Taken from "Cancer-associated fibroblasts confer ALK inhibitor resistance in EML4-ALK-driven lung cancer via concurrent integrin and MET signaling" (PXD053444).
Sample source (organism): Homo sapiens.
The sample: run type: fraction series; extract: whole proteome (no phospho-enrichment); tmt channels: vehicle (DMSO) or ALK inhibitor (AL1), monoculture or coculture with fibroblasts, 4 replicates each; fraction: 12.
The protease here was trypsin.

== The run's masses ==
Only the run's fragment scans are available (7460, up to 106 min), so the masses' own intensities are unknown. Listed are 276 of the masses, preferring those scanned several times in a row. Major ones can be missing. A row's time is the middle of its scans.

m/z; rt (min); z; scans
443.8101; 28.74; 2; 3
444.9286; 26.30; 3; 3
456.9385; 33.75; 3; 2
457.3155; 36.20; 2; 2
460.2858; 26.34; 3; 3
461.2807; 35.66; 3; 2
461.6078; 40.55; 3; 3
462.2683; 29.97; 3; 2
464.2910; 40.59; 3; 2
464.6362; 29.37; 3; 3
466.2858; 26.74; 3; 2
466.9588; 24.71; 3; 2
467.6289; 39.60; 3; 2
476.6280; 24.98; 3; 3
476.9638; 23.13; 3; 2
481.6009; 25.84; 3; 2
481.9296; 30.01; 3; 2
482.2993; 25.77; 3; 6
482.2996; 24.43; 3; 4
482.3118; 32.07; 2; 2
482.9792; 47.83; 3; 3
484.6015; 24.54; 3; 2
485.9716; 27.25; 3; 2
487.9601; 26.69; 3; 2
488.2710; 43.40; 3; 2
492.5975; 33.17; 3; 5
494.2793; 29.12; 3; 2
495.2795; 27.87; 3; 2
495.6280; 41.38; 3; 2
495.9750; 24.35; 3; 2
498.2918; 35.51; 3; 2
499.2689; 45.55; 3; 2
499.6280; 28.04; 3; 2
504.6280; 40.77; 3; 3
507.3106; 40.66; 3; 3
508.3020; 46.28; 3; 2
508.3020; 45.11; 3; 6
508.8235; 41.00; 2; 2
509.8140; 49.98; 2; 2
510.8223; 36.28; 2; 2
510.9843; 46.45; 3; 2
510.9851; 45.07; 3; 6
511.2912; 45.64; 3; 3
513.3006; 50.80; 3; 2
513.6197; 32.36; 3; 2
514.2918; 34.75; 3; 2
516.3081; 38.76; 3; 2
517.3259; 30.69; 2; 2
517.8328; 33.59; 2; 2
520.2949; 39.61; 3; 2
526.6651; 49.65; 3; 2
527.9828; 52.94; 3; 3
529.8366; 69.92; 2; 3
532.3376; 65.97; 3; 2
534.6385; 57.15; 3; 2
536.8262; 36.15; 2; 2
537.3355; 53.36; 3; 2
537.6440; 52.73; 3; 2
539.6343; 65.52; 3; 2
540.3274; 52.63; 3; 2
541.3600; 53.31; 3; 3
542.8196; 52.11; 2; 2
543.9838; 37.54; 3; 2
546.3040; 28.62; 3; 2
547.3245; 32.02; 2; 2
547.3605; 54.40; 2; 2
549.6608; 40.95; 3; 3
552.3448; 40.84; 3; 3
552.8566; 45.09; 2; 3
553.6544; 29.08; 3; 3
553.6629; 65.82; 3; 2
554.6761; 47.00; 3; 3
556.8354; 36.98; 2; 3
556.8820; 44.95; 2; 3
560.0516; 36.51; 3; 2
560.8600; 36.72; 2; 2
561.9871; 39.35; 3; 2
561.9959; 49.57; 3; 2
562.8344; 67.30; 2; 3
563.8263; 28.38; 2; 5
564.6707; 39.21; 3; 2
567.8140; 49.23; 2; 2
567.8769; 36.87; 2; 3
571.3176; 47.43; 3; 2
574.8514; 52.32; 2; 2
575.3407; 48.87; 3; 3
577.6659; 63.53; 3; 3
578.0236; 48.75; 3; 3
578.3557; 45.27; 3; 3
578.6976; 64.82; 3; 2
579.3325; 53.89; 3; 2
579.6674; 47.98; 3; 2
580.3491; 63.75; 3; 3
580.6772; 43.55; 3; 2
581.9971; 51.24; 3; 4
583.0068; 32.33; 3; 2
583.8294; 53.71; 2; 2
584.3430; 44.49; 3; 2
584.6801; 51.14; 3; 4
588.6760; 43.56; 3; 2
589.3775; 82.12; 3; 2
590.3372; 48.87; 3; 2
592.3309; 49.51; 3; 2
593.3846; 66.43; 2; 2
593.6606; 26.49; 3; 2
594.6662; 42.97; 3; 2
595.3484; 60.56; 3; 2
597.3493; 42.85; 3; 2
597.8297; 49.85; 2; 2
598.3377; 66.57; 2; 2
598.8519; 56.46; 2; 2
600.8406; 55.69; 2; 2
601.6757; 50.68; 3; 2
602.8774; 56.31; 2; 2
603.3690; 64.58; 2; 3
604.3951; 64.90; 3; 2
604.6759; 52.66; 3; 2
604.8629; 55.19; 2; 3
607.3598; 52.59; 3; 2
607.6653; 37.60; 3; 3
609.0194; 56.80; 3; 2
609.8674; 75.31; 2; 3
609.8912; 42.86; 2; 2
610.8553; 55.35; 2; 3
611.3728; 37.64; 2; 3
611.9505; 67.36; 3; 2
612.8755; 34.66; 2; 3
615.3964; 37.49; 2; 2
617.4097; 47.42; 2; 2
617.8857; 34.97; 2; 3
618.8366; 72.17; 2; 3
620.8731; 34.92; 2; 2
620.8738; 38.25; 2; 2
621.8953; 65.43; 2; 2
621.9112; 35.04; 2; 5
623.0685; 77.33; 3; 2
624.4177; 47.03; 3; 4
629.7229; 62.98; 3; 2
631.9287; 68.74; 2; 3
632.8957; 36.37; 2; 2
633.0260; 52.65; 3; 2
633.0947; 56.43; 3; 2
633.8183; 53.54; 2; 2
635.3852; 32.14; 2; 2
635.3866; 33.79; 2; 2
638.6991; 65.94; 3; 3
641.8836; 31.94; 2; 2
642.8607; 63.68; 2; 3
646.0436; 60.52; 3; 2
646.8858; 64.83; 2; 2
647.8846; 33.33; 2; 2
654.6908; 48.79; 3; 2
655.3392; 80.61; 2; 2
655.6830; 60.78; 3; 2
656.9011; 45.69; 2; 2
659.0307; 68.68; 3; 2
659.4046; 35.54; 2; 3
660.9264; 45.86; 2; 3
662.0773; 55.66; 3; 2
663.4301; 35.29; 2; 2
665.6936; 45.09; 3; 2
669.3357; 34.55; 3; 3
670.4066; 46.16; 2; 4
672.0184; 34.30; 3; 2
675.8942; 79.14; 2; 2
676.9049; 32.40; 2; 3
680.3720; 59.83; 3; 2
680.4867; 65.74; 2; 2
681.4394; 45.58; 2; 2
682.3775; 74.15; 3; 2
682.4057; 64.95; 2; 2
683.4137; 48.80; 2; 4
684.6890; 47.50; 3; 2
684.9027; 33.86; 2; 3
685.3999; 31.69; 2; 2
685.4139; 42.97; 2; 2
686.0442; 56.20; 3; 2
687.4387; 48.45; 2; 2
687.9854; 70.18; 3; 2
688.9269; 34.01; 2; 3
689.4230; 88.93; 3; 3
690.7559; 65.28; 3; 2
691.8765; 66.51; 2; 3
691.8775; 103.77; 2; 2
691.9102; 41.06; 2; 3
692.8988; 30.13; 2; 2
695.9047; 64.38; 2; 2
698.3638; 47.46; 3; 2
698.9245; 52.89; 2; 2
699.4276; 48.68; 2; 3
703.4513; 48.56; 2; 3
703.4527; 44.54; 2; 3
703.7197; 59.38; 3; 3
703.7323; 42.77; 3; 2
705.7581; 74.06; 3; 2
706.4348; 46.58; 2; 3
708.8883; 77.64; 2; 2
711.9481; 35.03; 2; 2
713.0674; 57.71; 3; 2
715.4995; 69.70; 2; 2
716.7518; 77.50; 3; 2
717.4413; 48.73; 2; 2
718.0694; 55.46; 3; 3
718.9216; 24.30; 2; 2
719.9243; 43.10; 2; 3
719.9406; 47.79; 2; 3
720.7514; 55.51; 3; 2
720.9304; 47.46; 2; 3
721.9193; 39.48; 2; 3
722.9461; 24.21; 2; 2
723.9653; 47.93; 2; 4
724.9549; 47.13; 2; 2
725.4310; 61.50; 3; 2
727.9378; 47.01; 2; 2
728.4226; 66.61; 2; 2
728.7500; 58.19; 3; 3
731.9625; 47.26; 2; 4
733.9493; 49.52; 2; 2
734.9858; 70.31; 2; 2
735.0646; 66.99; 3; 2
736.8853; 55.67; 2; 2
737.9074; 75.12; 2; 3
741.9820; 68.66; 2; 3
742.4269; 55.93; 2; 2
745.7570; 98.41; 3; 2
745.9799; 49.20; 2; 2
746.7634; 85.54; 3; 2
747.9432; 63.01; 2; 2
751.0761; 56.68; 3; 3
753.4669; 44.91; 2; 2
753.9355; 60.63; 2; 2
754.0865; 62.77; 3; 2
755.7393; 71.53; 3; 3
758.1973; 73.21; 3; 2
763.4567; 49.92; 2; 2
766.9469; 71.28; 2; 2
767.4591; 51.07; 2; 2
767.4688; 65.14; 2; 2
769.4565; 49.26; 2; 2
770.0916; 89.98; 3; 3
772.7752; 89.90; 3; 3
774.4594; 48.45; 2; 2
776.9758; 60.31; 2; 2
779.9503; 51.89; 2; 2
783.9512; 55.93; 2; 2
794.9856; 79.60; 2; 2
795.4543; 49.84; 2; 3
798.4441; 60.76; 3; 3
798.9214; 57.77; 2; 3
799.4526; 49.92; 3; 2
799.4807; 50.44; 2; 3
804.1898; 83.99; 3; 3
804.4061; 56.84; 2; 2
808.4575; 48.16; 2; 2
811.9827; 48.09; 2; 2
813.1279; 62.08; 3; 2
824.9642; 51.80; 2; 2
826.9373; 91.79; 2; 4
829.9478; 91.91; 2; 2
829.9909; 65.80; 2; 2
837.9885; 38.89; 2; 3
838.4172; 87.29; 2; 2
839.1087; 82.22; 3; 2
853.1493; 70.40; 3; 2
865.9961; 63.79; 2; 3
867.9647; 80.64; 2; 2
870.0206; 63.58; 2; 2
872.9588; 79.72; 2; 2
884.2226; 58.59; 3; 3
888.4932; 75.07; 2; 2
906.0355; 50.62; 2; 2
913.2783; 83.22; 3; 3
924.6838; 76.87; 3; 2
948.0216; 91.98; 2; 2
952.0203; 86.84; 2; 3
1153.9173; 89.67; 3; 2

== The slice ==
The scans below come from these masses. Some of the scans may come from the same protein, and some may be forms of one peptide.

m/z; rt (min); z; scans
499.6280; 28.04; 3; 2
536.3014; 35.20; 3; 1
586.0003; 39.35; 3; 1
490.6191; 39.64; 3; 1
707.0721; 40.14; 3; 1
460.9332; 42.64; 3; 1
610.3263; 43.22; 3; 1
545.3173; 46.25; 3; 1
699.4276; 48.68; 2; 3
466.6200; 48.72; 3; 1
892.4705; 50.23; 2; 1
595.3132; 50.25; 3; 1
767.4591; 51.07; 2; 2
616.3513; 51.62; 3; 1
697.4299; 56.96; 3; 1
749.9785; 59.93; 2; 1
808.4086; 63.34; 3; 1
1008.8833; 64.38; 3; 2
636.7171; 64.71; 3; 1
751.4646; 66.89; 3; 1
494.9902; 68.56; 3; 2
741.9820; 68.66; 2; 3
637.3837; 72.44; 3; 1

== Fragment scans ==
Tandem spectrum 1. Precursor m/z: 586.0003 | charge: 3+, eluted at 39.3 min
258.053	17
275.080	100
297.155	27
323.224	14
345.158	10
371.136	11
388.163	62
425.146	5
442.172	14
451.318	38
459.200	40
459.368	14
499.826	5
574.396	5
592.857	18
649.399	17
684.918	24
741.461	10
Marked peaks: y1 +K[TMTpro] at 451.318 | y3++ +DK[TMTpro] at 499.826 | y5++ +AD at 592.857 | y6++ +L at 649.399 | y7++ +A at 684.918 | y8++ +L at 741.461 | b2 +NC[Carbamidomethyl] at 275.080 | b3 +L at 388.163 | b4 +A at 459.200 | b2-NH3 at 258.053 | b3-NH3 at 371.136 | b4-NH3 at 442.172 | internal C[Carbamidomethyl]LA at 345.158
Candidate peptides:
#1 NC[Carbamidomethyl]LALADDK[TMTpro]K[TMTpro] (secure)
Protein: Core histone macro-H2A.1 (MACROH2A1, O75367)

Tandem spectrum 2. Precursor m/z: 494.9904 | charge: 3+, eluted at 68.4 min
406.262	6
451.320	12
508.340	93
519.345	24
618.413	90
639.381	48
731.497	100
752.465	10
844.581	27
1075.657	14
Marked peaks: y1 +K[TMTpro] at 451.320 | y2 +G at 508.340 | y3 +M at 639.381 | y4 +L at 752.465 | b1 +[TMTpro]-T at 406.262 | b2 +L at 519.345 | b3 +V at 618.413 | b4 +L at 731.497 | b5 +L at 844.581
Candidate peptides:
#1 [TMTpro]-TLVLLMGK[TMTpro] (secure)
Protein: Profilin-1 (PFN1, P07737)

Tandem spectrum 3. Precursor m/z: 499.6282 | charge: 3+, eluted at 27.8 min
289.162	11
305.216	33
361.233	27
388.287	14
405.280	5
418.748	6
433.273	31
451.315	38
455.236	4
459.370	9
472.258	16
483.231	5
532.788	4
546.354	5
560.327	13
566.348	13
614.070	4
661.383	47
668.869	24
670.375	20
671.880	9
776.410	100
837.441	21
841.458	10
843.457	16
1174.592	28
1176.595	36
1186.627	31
Marked peaks: y1 +K[TMTpro] at 451.315 | y3++ +NR at 361.233 | y4++ +D at 418.748 | b1 +[TMTpro]-Q at 433.273 | b2 +I at 546.354 | b3 +D at 661.383 | b4 +D at 776.410 | a1 at 405.280 | whole tag at 305.216
Candidate peptides:
#1 [TMTpro]-QIDDNRK[TMTpro] (probable)
Protein: Integrin alpha-6 (ITGA6, P23229)

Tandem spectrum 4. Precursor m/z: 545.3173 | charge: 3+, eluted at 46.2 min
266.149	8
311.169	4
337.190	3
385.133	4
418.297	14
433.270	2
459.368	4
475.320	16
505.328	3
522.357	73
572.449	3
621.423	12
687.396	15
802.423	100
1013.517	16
Marked peaks: y2 +AK[TMTpro] at 522.357 | y3 +V at 621.423 | b1 +[TMTpro]-L at 418.297 | b2 +G at 475.320 | b4 +PD at 687.396 | b5 +D at 802.423 | b7 +PN at 1013.517 | y2-NH3 at 505.328 | internal PNV at 311.169 | internal GPDD at 385.133
Candidate peptides:
#1 [TMTpro]-LGPDDPNVAK[TMTpro] (secure)
Protein: Kinesin light chain 1 (KLC1, Q07866) (or a close relative)

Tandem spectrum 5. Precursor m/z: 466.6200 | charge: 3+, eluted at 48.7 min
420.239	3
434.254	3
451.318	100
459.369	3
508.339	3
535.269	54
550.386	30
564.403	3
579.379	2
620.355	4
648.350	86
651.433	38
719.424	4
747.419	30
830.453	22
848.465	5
Marked peaks: y1 +K[TMTpro] at 451.318 | y2 +V at 550.386 | y3 +T at 651.433 | b1 +[TMTpro]-D at 420.239 | b2 +D at 535.269 | b3 +L at 648.350 | b4 +V at 747.419 | b5 +T at 848.465 | b5-H2O at 830.453 | a3 at 620.355 | a4 at 719.424
Candidate peptides:
#1 [TMTpro]-DDLVTVK[TMTpro] (secure)
Protein: Dihydrolipoyllysine-residue succinyltransferase component of 2-oxoglutarate dehydrogenase complex, mitochondrial (DLST, P36957)

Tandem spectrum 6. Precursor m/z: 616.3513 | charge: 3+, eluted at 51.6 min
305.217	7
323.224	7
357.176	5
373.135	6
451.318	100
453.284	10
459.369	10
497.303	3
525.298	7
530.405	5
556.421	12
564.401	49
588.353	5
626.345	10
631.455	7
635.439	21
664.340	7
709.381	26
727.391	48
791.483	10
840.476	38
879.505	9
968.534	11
Marked peaks: y1 +K[TMTpro] at 451.318 | y2 +I at 564.401 | y3 +A at 635.439 | y5 +DE at 879.505 | b2 +[TMTpro]-GY at 525.298 | b3 +T at 626.345 | b4 +T at 727.391 | b5 +L at 840.476 | b6 +Q at 968.534 | b4-H2O at 709.381 | a2 at 497.303 | internal LQD at 357.176 | internal QDE at 373.135
Candidate peptides:
#1 [TMTpro]-GYTTLQDEAIK[TMTpro] (secure)
Protein: Unconventional myosin-X (MYO10, Q9HD67)

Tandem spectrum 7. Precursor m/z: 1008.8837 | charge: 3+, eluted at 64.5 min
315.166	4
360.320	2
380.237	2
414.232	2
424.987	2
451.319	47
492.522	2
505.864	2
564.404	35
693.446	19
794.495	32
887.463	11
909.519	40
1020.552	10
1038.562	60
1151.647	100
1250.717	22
Marked peaks: y1 +K[TMTpro] at 451.319 | y2 +L at 564.404 | y3 +E at 693.446 | y4 +T at 794.495 | y5 +D at 909.519 | y6 +E at 1038.562 | y7 +I at 1151.647 | y8 +V at 1250.717 | b12++ at 887.463 | y6-H2O at 1020.552 | internal SNL at 315.166 | internal VSNL at 414.232
Candidate peptides:
#1 [TMTpro]-WRVENQENVSNLVIEDTELK[TMTpro] via the M+1 peak (probable)
Protein: Adenylyl cyclase-associated protein 1 (CAP1, Q01518)

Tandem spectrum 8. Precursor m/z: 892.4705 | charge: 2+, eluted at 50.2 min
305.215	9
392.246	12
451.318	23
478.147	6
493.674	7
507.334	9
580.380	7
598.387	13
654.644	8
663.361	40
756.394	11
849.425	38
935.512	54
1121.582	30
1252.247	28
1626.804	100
Marked peaks: y1 +K[TMTpro] at 451.318 | y2 +F at 598.387 | y5 +SSY at 935.512 | y7 +AD at 1121.582 | b1 +[TMTpro]-S at 392.246 | b4 +GVD at 663.361 | b6 +AD at 849.425 | y2-H2O at 580.380 | whole tag at 305.215
Candidate peptides:
#1 [TMTpro]-SGVDADSSYFK[TMTpro] (secure)
Protein: Dehydrogenase/reductase SDR family member 7 (DHRS7, Q9Y394)

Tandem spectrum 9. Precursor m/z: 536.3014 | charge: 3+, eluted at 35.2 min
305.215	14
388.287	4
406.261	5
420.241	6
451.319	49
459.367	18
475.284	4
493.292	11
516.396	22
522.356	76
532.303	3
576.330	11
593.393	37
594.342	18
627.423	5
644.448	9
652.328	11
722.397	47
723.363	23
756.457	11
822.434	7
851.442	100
Marked peaks: y1 +K[TMTpro] at 451.319 | y2 +A at 522.356 | y3 +A at 593.393 | y4 +Y at 756.457 | b1 +[TMTpro]-T at 406.261 | b2 +S at 493.292 | b3 +T at 594.342 | b4 +Q at 722.397 | b5 +E at 851.442 | b2-H2O at 475.284 | b3-H2O at 576.330 | whole tag at 305.215
Candidate peptides:
#1 [TMTpro]-TSTQEYAAK[TMTpro] (secure)
Protein: Calcium/calmodulin-dependent protein kinase type II subunit gamma (CAMK2G, Q13555)

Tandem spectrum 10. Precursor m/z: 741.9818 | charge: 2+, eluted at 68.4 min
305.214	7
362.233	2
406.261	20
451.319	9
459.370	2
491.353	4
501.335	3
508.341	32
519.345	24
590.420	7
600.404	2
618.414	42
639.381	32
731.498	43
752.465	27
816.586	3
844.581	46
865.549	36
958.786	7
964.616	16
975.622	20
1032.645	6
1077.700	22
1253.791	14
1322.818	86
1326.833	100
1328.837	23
The same neutral mass as scan 2, in a different charge state and at about the same time. Recurring here: that scan's b2, b3, b4, b5, y1, y2, y3 and y4.
Marked peaks: y1 +K[TMTpro] at 451.319 | y2 +G at 508.341 | y3 +M at 639.381 | y4 +L at 752.465 | y5 +L at 865.549 | y6 +V at 964.616 | y7 +L at 1077.700 | b1 +[TMTpro]-T at 406.261 | b2 +L at 519.345 | b3 +V at 618.414 | b4 +L at 731.498 | b5 +L at 844.581 | b6 +M at 975.622 | b7 +G at 1032.645 | b2-H2O at 501.335 | b3-H2O at 600.404 | a2 at 491.353 | a3 at 590.420 | a5 at 816.586 | whole tag at 305.214
Candidate peptides:
#1 [TMTpro]-TLVLLMGK[TMTpro] (secure)
Protein: Profilin-1 (PFN1, P07737)

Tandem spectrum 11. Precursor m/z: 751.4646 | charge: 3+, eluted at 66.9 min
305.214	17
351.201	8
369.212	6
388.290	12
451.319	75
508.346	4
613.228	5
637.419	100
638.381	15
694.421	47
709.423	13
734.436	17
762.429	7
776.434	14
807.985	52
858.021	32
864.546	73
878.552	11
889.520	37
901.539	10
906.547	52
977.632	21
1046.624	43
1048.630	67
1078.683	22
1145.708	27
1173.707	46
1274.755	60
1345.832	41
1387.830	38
Marked peaks: y1 +K[TMTpro] at 451.319 | y3 +VS at 637.419 | y5 +LN at 864.546 | y6 +L at 977.632 | y7 +T at 1078.683 | y10 +PGI at 1345.832 | b5 at 906.547 | b8 +PGI at 1173.707 | b9 +T at 1274.755 | b10 +L at 1387.830 | b10++ at 694.421 | b12++ +LN at 807.985 | y4-NH3 at 734.436 | b4-NH3 at 776.434 | b5-NH3 at 889.520 | a5 at 878.552 | a8 at 1145.708 | internal PGIT at 369.212 | whole tag at 305.214
Candidate peptides:
#1 [TMTpro]-AFRNIPGITLLNVSK[TMTpro] via the M+1 peak (probable)
Protein: Large ribosomal subunit protein uL4 (RPL4, P36578)

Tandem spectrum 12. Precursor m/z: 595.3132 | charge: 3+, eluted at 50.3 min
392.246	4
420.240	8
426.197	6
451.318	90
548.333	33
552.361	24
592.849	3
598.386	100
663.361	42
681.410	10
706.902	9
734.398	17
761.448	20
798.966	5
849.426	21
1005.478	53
Same neutral mass as scan 8, in a different charge state and at about the same time. Recurring here: scan 8's b1, b4, b6, y1 and y2.
Marked peaks: y1 +K[TMTpro] at 451.318 | y2 +F at 598.386 | y3 +Y at 761.448 | b1 +[TMTpro]-S at 392.246 | b3 +GV at 548.333 | b4 +D at 663.361 | b5 +A at 734.398 | b6 +D at 849.426 | b8-H2O at 1005.478
Candidate peptides:
#1 [TMTpro]-SGVDADSSYFK[TMTpro] (probable)
Protein: Dehydrogenase/reductase SDR family member 7 (DHRS7, Q9Y394)

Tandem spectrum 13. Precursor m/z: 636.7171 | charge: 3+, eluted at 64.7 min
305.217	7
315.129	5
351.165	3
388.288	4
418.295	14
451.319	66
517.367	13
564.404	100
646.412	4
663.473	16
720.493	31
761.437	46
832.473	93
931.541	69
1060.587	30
Marked peaks: y1 +K[TMTpro] at 451.319 | y2 +L at 564.404 | y3 +V at 663.473 | y4 +G at 720.493 | b1 +[TMTpro]-I at 418.295 | b2 +V at 517.367 | b3 +E at 646.412 | b4 +D at 761.437 | b5 +A at 832.473 | b6 +V at 931.541 | b7 +E at 1060.587 | internal EQG at 315.129 | whole tag at 305.217
Candidate peptides:
#1 [TMTpro]-IVEDAVEQGVLK[TMTpro] (secure)
Protein: D-glutamate cyclase, mitochondrial (DGLUCY, Q7Z3D6)

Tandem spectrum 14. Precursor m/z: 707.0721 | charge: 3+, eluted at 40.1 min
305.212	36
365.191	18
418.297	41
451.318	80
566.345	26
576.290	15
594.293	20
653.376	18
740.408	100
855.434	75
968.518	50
Marked peaks: y1 +K[TMTpro] at 451.318 | y2 +D at 566.345 | y3 +S at 653.376 | y4 +S at 740.408 | y5 +D at 855.434 | y6 +I at 968.518 | whole tag at 305.212
Candidate peptides:
#1 [TMTpro]-K[TMTpro]EEGVIDSSDK[TMTpro] (secure)
Protein: Eukaryotic translation initiation factor 5 (EIF5, P55010)

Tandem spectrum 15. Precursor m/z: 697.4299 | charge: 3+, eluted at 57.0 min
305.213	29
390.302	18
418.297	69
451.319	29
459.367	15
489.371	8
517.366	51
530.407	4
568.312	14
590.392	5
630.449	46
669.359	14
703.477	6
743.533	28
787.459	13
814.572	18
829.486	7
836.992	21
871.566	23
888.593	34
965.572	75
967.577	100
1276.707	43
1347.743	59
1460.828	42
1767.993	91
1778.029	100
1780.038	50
Marked peaks: y1 +K[TMTpro] at 451.319 | y5 at 888.593 | y8 +NNC[Carbamidomethyl] at 1276.707 | y9 +A at 1347.743 | y10 +L at 1460.828 | y11++ +I at 787.459 | y12++ +V at 836.992 | b1 +[TMTpro]-L at 418.297 | b2 +V at 517.366 | b3 +I at 630.449 | b4 +L at 743.533 | b5 +A at 814.572 | y2-NH3 at 590.392 | y3-NH3 at 703.477 | y5-NH3 at 871.566 | a1 at 390.302 | a2 at 489.371 | whole tag at 305.213
Candidate peptides:
#1 [TMTpro]-LVILANNC[Carbamidomethyl]PALRK[TMTpro] (secure)
Protein: Large ribosomal subunit protein eL30 (RPL30, P62888)

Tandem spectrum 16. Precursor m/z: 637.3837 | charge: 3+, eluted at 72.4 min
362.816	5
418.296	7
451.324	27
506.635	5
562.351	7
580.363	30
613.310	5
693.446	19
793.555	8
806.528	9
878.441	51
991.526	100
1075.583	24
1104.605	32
Marked peaks: y1 +K[TMTpro] at 451.324 | y2 +E at 580.363 | y3 +L at 693.446 | y4 +L at 806.528 | b1 +[TMTpro]-L at 418.296 | b5 at 878.441 | b6 +L at 991.526 | b7 +I at 1104.605 | y2-H2O at 562.351
Candidate peptides:
#1 [TMTpro]-LTEDDLILLEK[TMTpro] (secure)
Protein: Phospholipase A-2-activating protein (PLAA, Q9Y263)

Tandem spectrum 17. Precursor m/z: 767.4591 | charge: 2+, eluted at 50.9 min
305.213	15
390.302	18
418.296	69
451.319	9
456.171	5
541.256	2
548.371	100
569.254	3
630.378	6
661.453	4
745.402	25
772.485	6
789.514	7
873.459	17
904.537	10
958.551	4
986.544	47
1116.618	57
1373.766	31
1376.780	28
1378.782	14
Marked peaks: y1 +K[TMTpro] at 451.319 | y2 +P at 548.371 | y3 +I at 661.453 | y4 +Q at 789.514 | y5 +D at 904.537 | y7 +PD at 1116.618 | b1 +[TMTpro]-L at 418.296 | b3 +PD at 630.378 | b4 +D at 745.402 | b5 +Q at 873.459 | b6 +I at 986.544 | y4-NH3 at 772.485 | a1 at 390.302 | a6 at 958.551 | internal PDDQ at 456.171 | internal PDDQI at 569.254 | whole tag at 305.213
Candidate peptides:
#1 [TMTpro]-LPDDQIPK[TMTpro] (secure)
Protein: ATP-dependent 6-phosphofructokinase, platelet type (PFKP, Q01813)

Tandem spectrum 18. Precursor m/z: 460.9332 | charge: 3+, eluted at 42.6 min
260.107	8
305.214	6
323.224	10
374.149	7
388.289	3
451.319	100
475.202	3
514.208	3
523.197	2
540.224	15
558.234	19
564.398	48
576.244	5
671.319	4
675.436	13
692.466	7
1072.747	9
Marked peaks: y1 +K[TMTpro] at 451.319 | y2 +I at 564.398 | y3 +Q at 692.466 | b2 +C[Carbamidomethyl]V at 260.107 | b3 +N at 374.149 | b4 +T at 475.202 | b5 +T at 576.244 | y3-NH3 at 675.436 | b5-H2O at 558.234 | b6-H2O at 671.319 | whole tag at 305.214
Candidate peptides:
#1 C[Carbamidomethyl]VNTTLQIK[TMTpro] (secure)
Protein: Adenylyl cyclase-associated protein 1 (CAP1, Q01518)

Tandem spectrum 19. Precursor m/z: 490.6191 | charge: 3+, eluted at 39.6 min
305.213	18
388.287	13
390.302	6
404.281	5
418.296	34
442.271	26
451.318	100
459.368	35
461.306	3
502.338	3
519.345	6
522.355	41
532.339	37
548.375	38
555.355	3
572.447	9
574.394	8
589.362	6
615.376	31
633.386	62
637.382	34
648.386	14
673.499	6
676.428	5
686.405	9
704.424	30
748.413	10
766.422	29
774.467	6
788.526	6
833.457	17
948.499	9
Marked peaks: y1 +K[TMTpro] at 451.318 | y2 +A at 522.355 | y3 +D at 637.382 | y4 +E at 766.422 | b1 +[TMTpro]-L at 418.296 | b2 +N at 532.339 | b3 +T at 633.386 | b4 +A at 704.424 | b6 +ED at 948.499 | y4-H2O at 748.413 | b3-H2O at 615.376 | a1 at 390.302 | a4 at 676.428 | whole tag at 305.213
Candidate peptides:
#1 [TMTpro]-LNTAEDAK[TMTpro] (secure)
Protein: Ran GTPase-activating protein 1 (RANGAP1, P46060)

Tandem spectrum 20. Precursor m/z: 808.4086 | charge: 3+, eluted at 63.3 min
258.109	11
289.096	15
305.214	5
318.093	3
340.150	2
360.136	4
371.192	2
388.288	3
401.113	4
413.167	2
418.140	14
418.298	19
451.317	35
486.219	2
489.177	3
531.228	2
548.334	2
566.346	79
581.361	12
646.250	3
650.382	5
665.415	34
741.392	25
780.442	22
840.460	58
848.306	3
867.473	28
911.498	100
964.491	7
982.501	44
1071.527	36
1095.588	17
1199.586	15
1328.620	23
Marked peaks: y1 +K[TMTpro] at 451.317 | y2 +D at 566.346 | y3 +V at 665.415 | y4 +D at 780.442 | y5 +S at 867.473 | y6 +D at 982.501 | y7 +L at 1095.588 | b1 +[TMTpro]-I at 418.298 | b2 +Y at 581.361 | b3 +C[Carbamidomethyl] at 741.392 | b4 +V at 840.460 | b5 +A at 911.498 | b6 +C[Carbamidomethyl] at 1071.527 | b7 +Q at 1199.586 | b8 +E at 1328.620 | y2-H2O at 548.334 | y6-H2O at 964.491 | internal QE at 258.109 | internal C[Carbamidomethyl]Q at 289.096 | internal DSD at 318.093 | internal AC[Carbamidomethyl]Q at 360.136 | internal QEL at 371.192 | internal C[Carbamidomethyl]QE at 418.140 | internal QELD at 486.219 | internal AC[Carbamidomethyl]QE at 489.177 | whole tag at 305.214
Candidate peptides:
#1 [TMTpro]-IYC[Carbamidomethyl]VAC[Carbamidomethyl]QELDSDVDK[TMTpro] (secure)
Protein: Protein ZNRD2 (ZNRD2, O60232)

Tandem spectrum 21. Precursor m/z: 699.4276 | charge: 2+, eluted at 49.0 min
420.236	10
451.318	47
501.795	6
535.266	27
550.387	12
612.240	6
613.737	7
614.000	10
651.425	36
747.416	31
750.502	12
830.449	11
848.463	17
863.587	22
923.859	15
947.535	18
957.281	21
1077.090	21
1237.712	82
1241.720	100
The same neutral mass as scan 5, at another charge and at about the same time. Recurring here: scan 5's b1, b2, b4, b5, y1, y2 and y3.
Marked peaks: y1 +K[TMTpro] at 451.318 | y2 +V at 550.387 | y3 +T at 651.425 | y4 +V at 750.502 | y5 +L at 863.587 | b1 +[TMTpro]-D at 420.236 | b2 +D at 535.266 | b4 +LV at 747.416 | b5 +T at 848.463 | b6 +V at 947.535 | b5-H2O at 830.449
Candidate peptides:
#1 [TMTpro]-DDLVTVK[TMTpro] (secure)
Protein: Dihydrolipoyllysine-residue succinyltransferase component of 2-oxoglutarate dehydrogenase complex, mitochondrial (DLST, P36957)

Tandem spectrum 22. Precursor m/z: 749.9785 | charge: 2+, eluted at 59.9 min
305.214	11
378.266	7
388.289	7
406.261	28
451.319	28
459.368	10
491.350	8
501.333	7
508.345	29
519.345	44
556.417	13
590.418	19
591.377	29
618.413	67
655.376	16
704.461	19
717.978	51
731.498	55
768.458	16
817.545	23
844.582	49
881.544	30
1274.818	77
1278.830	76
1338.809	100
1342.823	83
Relative to scan 2, this peptide measures about 15.99 Da heavier. The peaks in common include scan 2's b1, b2, b3, b4, b5, y1 and y2. Moved by the same mass: scan 2's y3 to 655.376, y4 to 768.458.
Marked peaks: y1 +K[TMTpro] at 451.319 | y2 +G at 508.345 | y3 +M[Oxidation] at 655.376 | y4 +L at 768.458 | y5 +L at 881.544 | b1 +[TMTpro]-T at 406.261 | b2 +L at 519.345 | b3 +V at 618.413 | b4 +L at 731.498 | b5 +L at 844.582 | y3-CH4SO at 591.377 | y4-CH4SO at 704.461 | y5-CH4SO at 817.545 | b2-H2O at 501.333 | a1 at 378.266 | a2 at 491.350 | a3 at 590.418 | parent-CH4SO++ at 717.978 | whole tag at 305.214
Candidate peptides:
#1 [TMTpro]-TLVLLM[Oxidation]GK[TMTpro] (secure)
Protein: Profilin-1 (PFN1, P07737)

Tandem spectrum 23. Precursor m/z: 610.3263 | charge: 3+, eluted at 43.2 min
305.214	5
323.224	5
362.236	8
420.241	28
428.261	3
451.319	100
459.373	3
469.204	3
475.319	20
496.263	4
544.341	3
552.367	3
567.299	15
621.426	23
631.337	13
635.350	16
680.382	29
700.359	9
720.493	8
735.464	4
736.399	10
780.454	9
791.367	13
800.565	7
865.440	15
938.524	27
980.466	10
Marked peaks: y1 +K[TMTpro] at 451.319 | y3 +GI at 621.426 | y4 +N at 735.464 | b1 +[TMTpro]-G at 362.236 | b2 +I at 475.319 | b3 +C[Carbamidomethyl] at 635.350 | b4 +T at 736.399 | b5 +E at 865.440 | b6 +D at 980.466 | whole tag at 305.214
Candidate peptides:
#1 [TMTpro]-GIC[Carbamidomethyl]TEDGGNGIK[TMTpro] (secure)
Protein: Tyrosine-protein kinase JAK1 (JAK1, P23458)

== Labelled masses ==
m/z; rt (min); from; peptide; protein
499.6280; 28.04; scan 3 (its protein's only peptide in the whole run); [TMTpro]-QIDDNRK[TMTpro]; ITGA6 (rests on one peptide)
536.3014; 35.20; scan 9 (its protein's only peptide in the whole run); [TMTpro]-TSTQEYAAK[TMTpro]; CAMK2G (rests on one peptide)
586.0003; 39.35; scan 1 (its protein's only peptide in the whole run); NC[Carbamidomethyl]LALADDK[TMTpro]K[TMTpro]; MACROH2A1 (rests on one peptide)
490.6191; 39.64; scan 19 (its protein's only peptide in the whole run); [TMTpro]-LNTAEDAK[TMTpro]; RANGAP1 (rests on one peptide)
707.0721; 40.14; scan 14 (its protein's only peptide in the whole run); [TMTpro]-K[TMTpro]EEGVIDSSDK[TMTpro]; EIF5 (rests on one peptide)
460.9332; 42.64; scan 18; C[Carbamidomethyl]VNTTLQIK[TMTpro]; CAP1
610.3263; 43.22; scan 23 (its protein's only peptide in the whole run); [TMTpro]-GIC[Carbamidomethyl]TEDGGNGIK[TMTpro]; JAK1 (rests on one peptide)
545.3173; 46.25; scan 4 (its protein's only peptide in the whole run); [TMTpro]-LGPDDPNVAK[TMTpro]; KLC1 (or a close relative) (rests on one peptide)
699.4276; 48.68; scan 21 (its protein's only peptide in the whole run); [TMTpro]-DDLVTVK[TMTpro]; DLST (rests on one peptide)
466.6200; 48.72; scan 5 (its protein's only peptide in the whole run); [TMTpro]-DDLVTVK[TMTpro]; DLST (rests on one peptide)
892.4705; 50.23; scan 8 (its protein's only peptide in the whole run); [TMTpro]-SGVDADSSYFK[TMTpro]; DHRS7 (rests on one peptide)
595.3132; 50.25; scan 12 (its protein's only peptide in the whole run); [TMTpro]-SGVDADSSYFK[TMTpro]; DHRS7 (rests on one peptide)
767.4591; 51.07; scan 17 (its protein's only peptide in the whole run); [TMTpro]-LPDDQIPK[TMTpro]; PFKP (rests on one peptide)
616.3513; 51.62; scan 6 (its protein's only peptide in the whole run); [TMTpro]-GYTTLQDEAIK[TMTpro]; MYO10 (rests on one peptide)
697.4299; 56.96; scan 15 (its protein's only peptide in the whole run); [TMTpro]-LVILANNC[Carbamidomethyl]PALRK[TMTpro]; RPL30 (rests on one peptide)
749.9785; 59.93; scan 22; [TMTpro]-TLVLLM[Oxidation]GK[TMTpro]; PFN1
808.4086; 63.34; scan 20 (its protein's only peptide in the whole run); [TMTpro]-IYC[Carbamidomethyl]VAC[Carbamidomethyl]QELDSDVDK[TMTpro]; ZNRD2 (rests on one peptide)
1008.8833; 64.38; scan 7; [TMTpro]-WRVENQENVSNLVIEDTELK[TMTpro] via the M+1 peak; CAP1
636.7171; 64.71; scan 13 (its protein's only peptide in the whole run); [TMTpro]-IVEDAVEQGVLK[TMTpro]; DGLUCY (rests on one peptide)
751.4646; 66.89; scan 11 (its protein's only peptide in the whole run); [TMTpro]-AFRNIPGITLLNVSK[TMTpro] via the M+1 peak; RPL4 (rests on one peptide)
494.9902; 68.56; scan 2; [TMTpro]-TLVLLMGK[TMTpro]; PFN1
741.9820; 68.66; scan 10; [TMTpro]-TLVLLMGK[TMTpro]; PFN1
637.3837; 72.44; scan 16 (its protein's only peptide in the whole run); [TMTpro]-LTEDDLILLEK[TMTpro]; PLAA (rests on one peptide)

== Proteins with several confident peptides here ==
- Scans 7 and 18: 2 peptides of Adenylyl cyclase-associated protein 1 (CAP1, Q01518). These scans cover residues 329-348 and 356-364 of its 475 residues.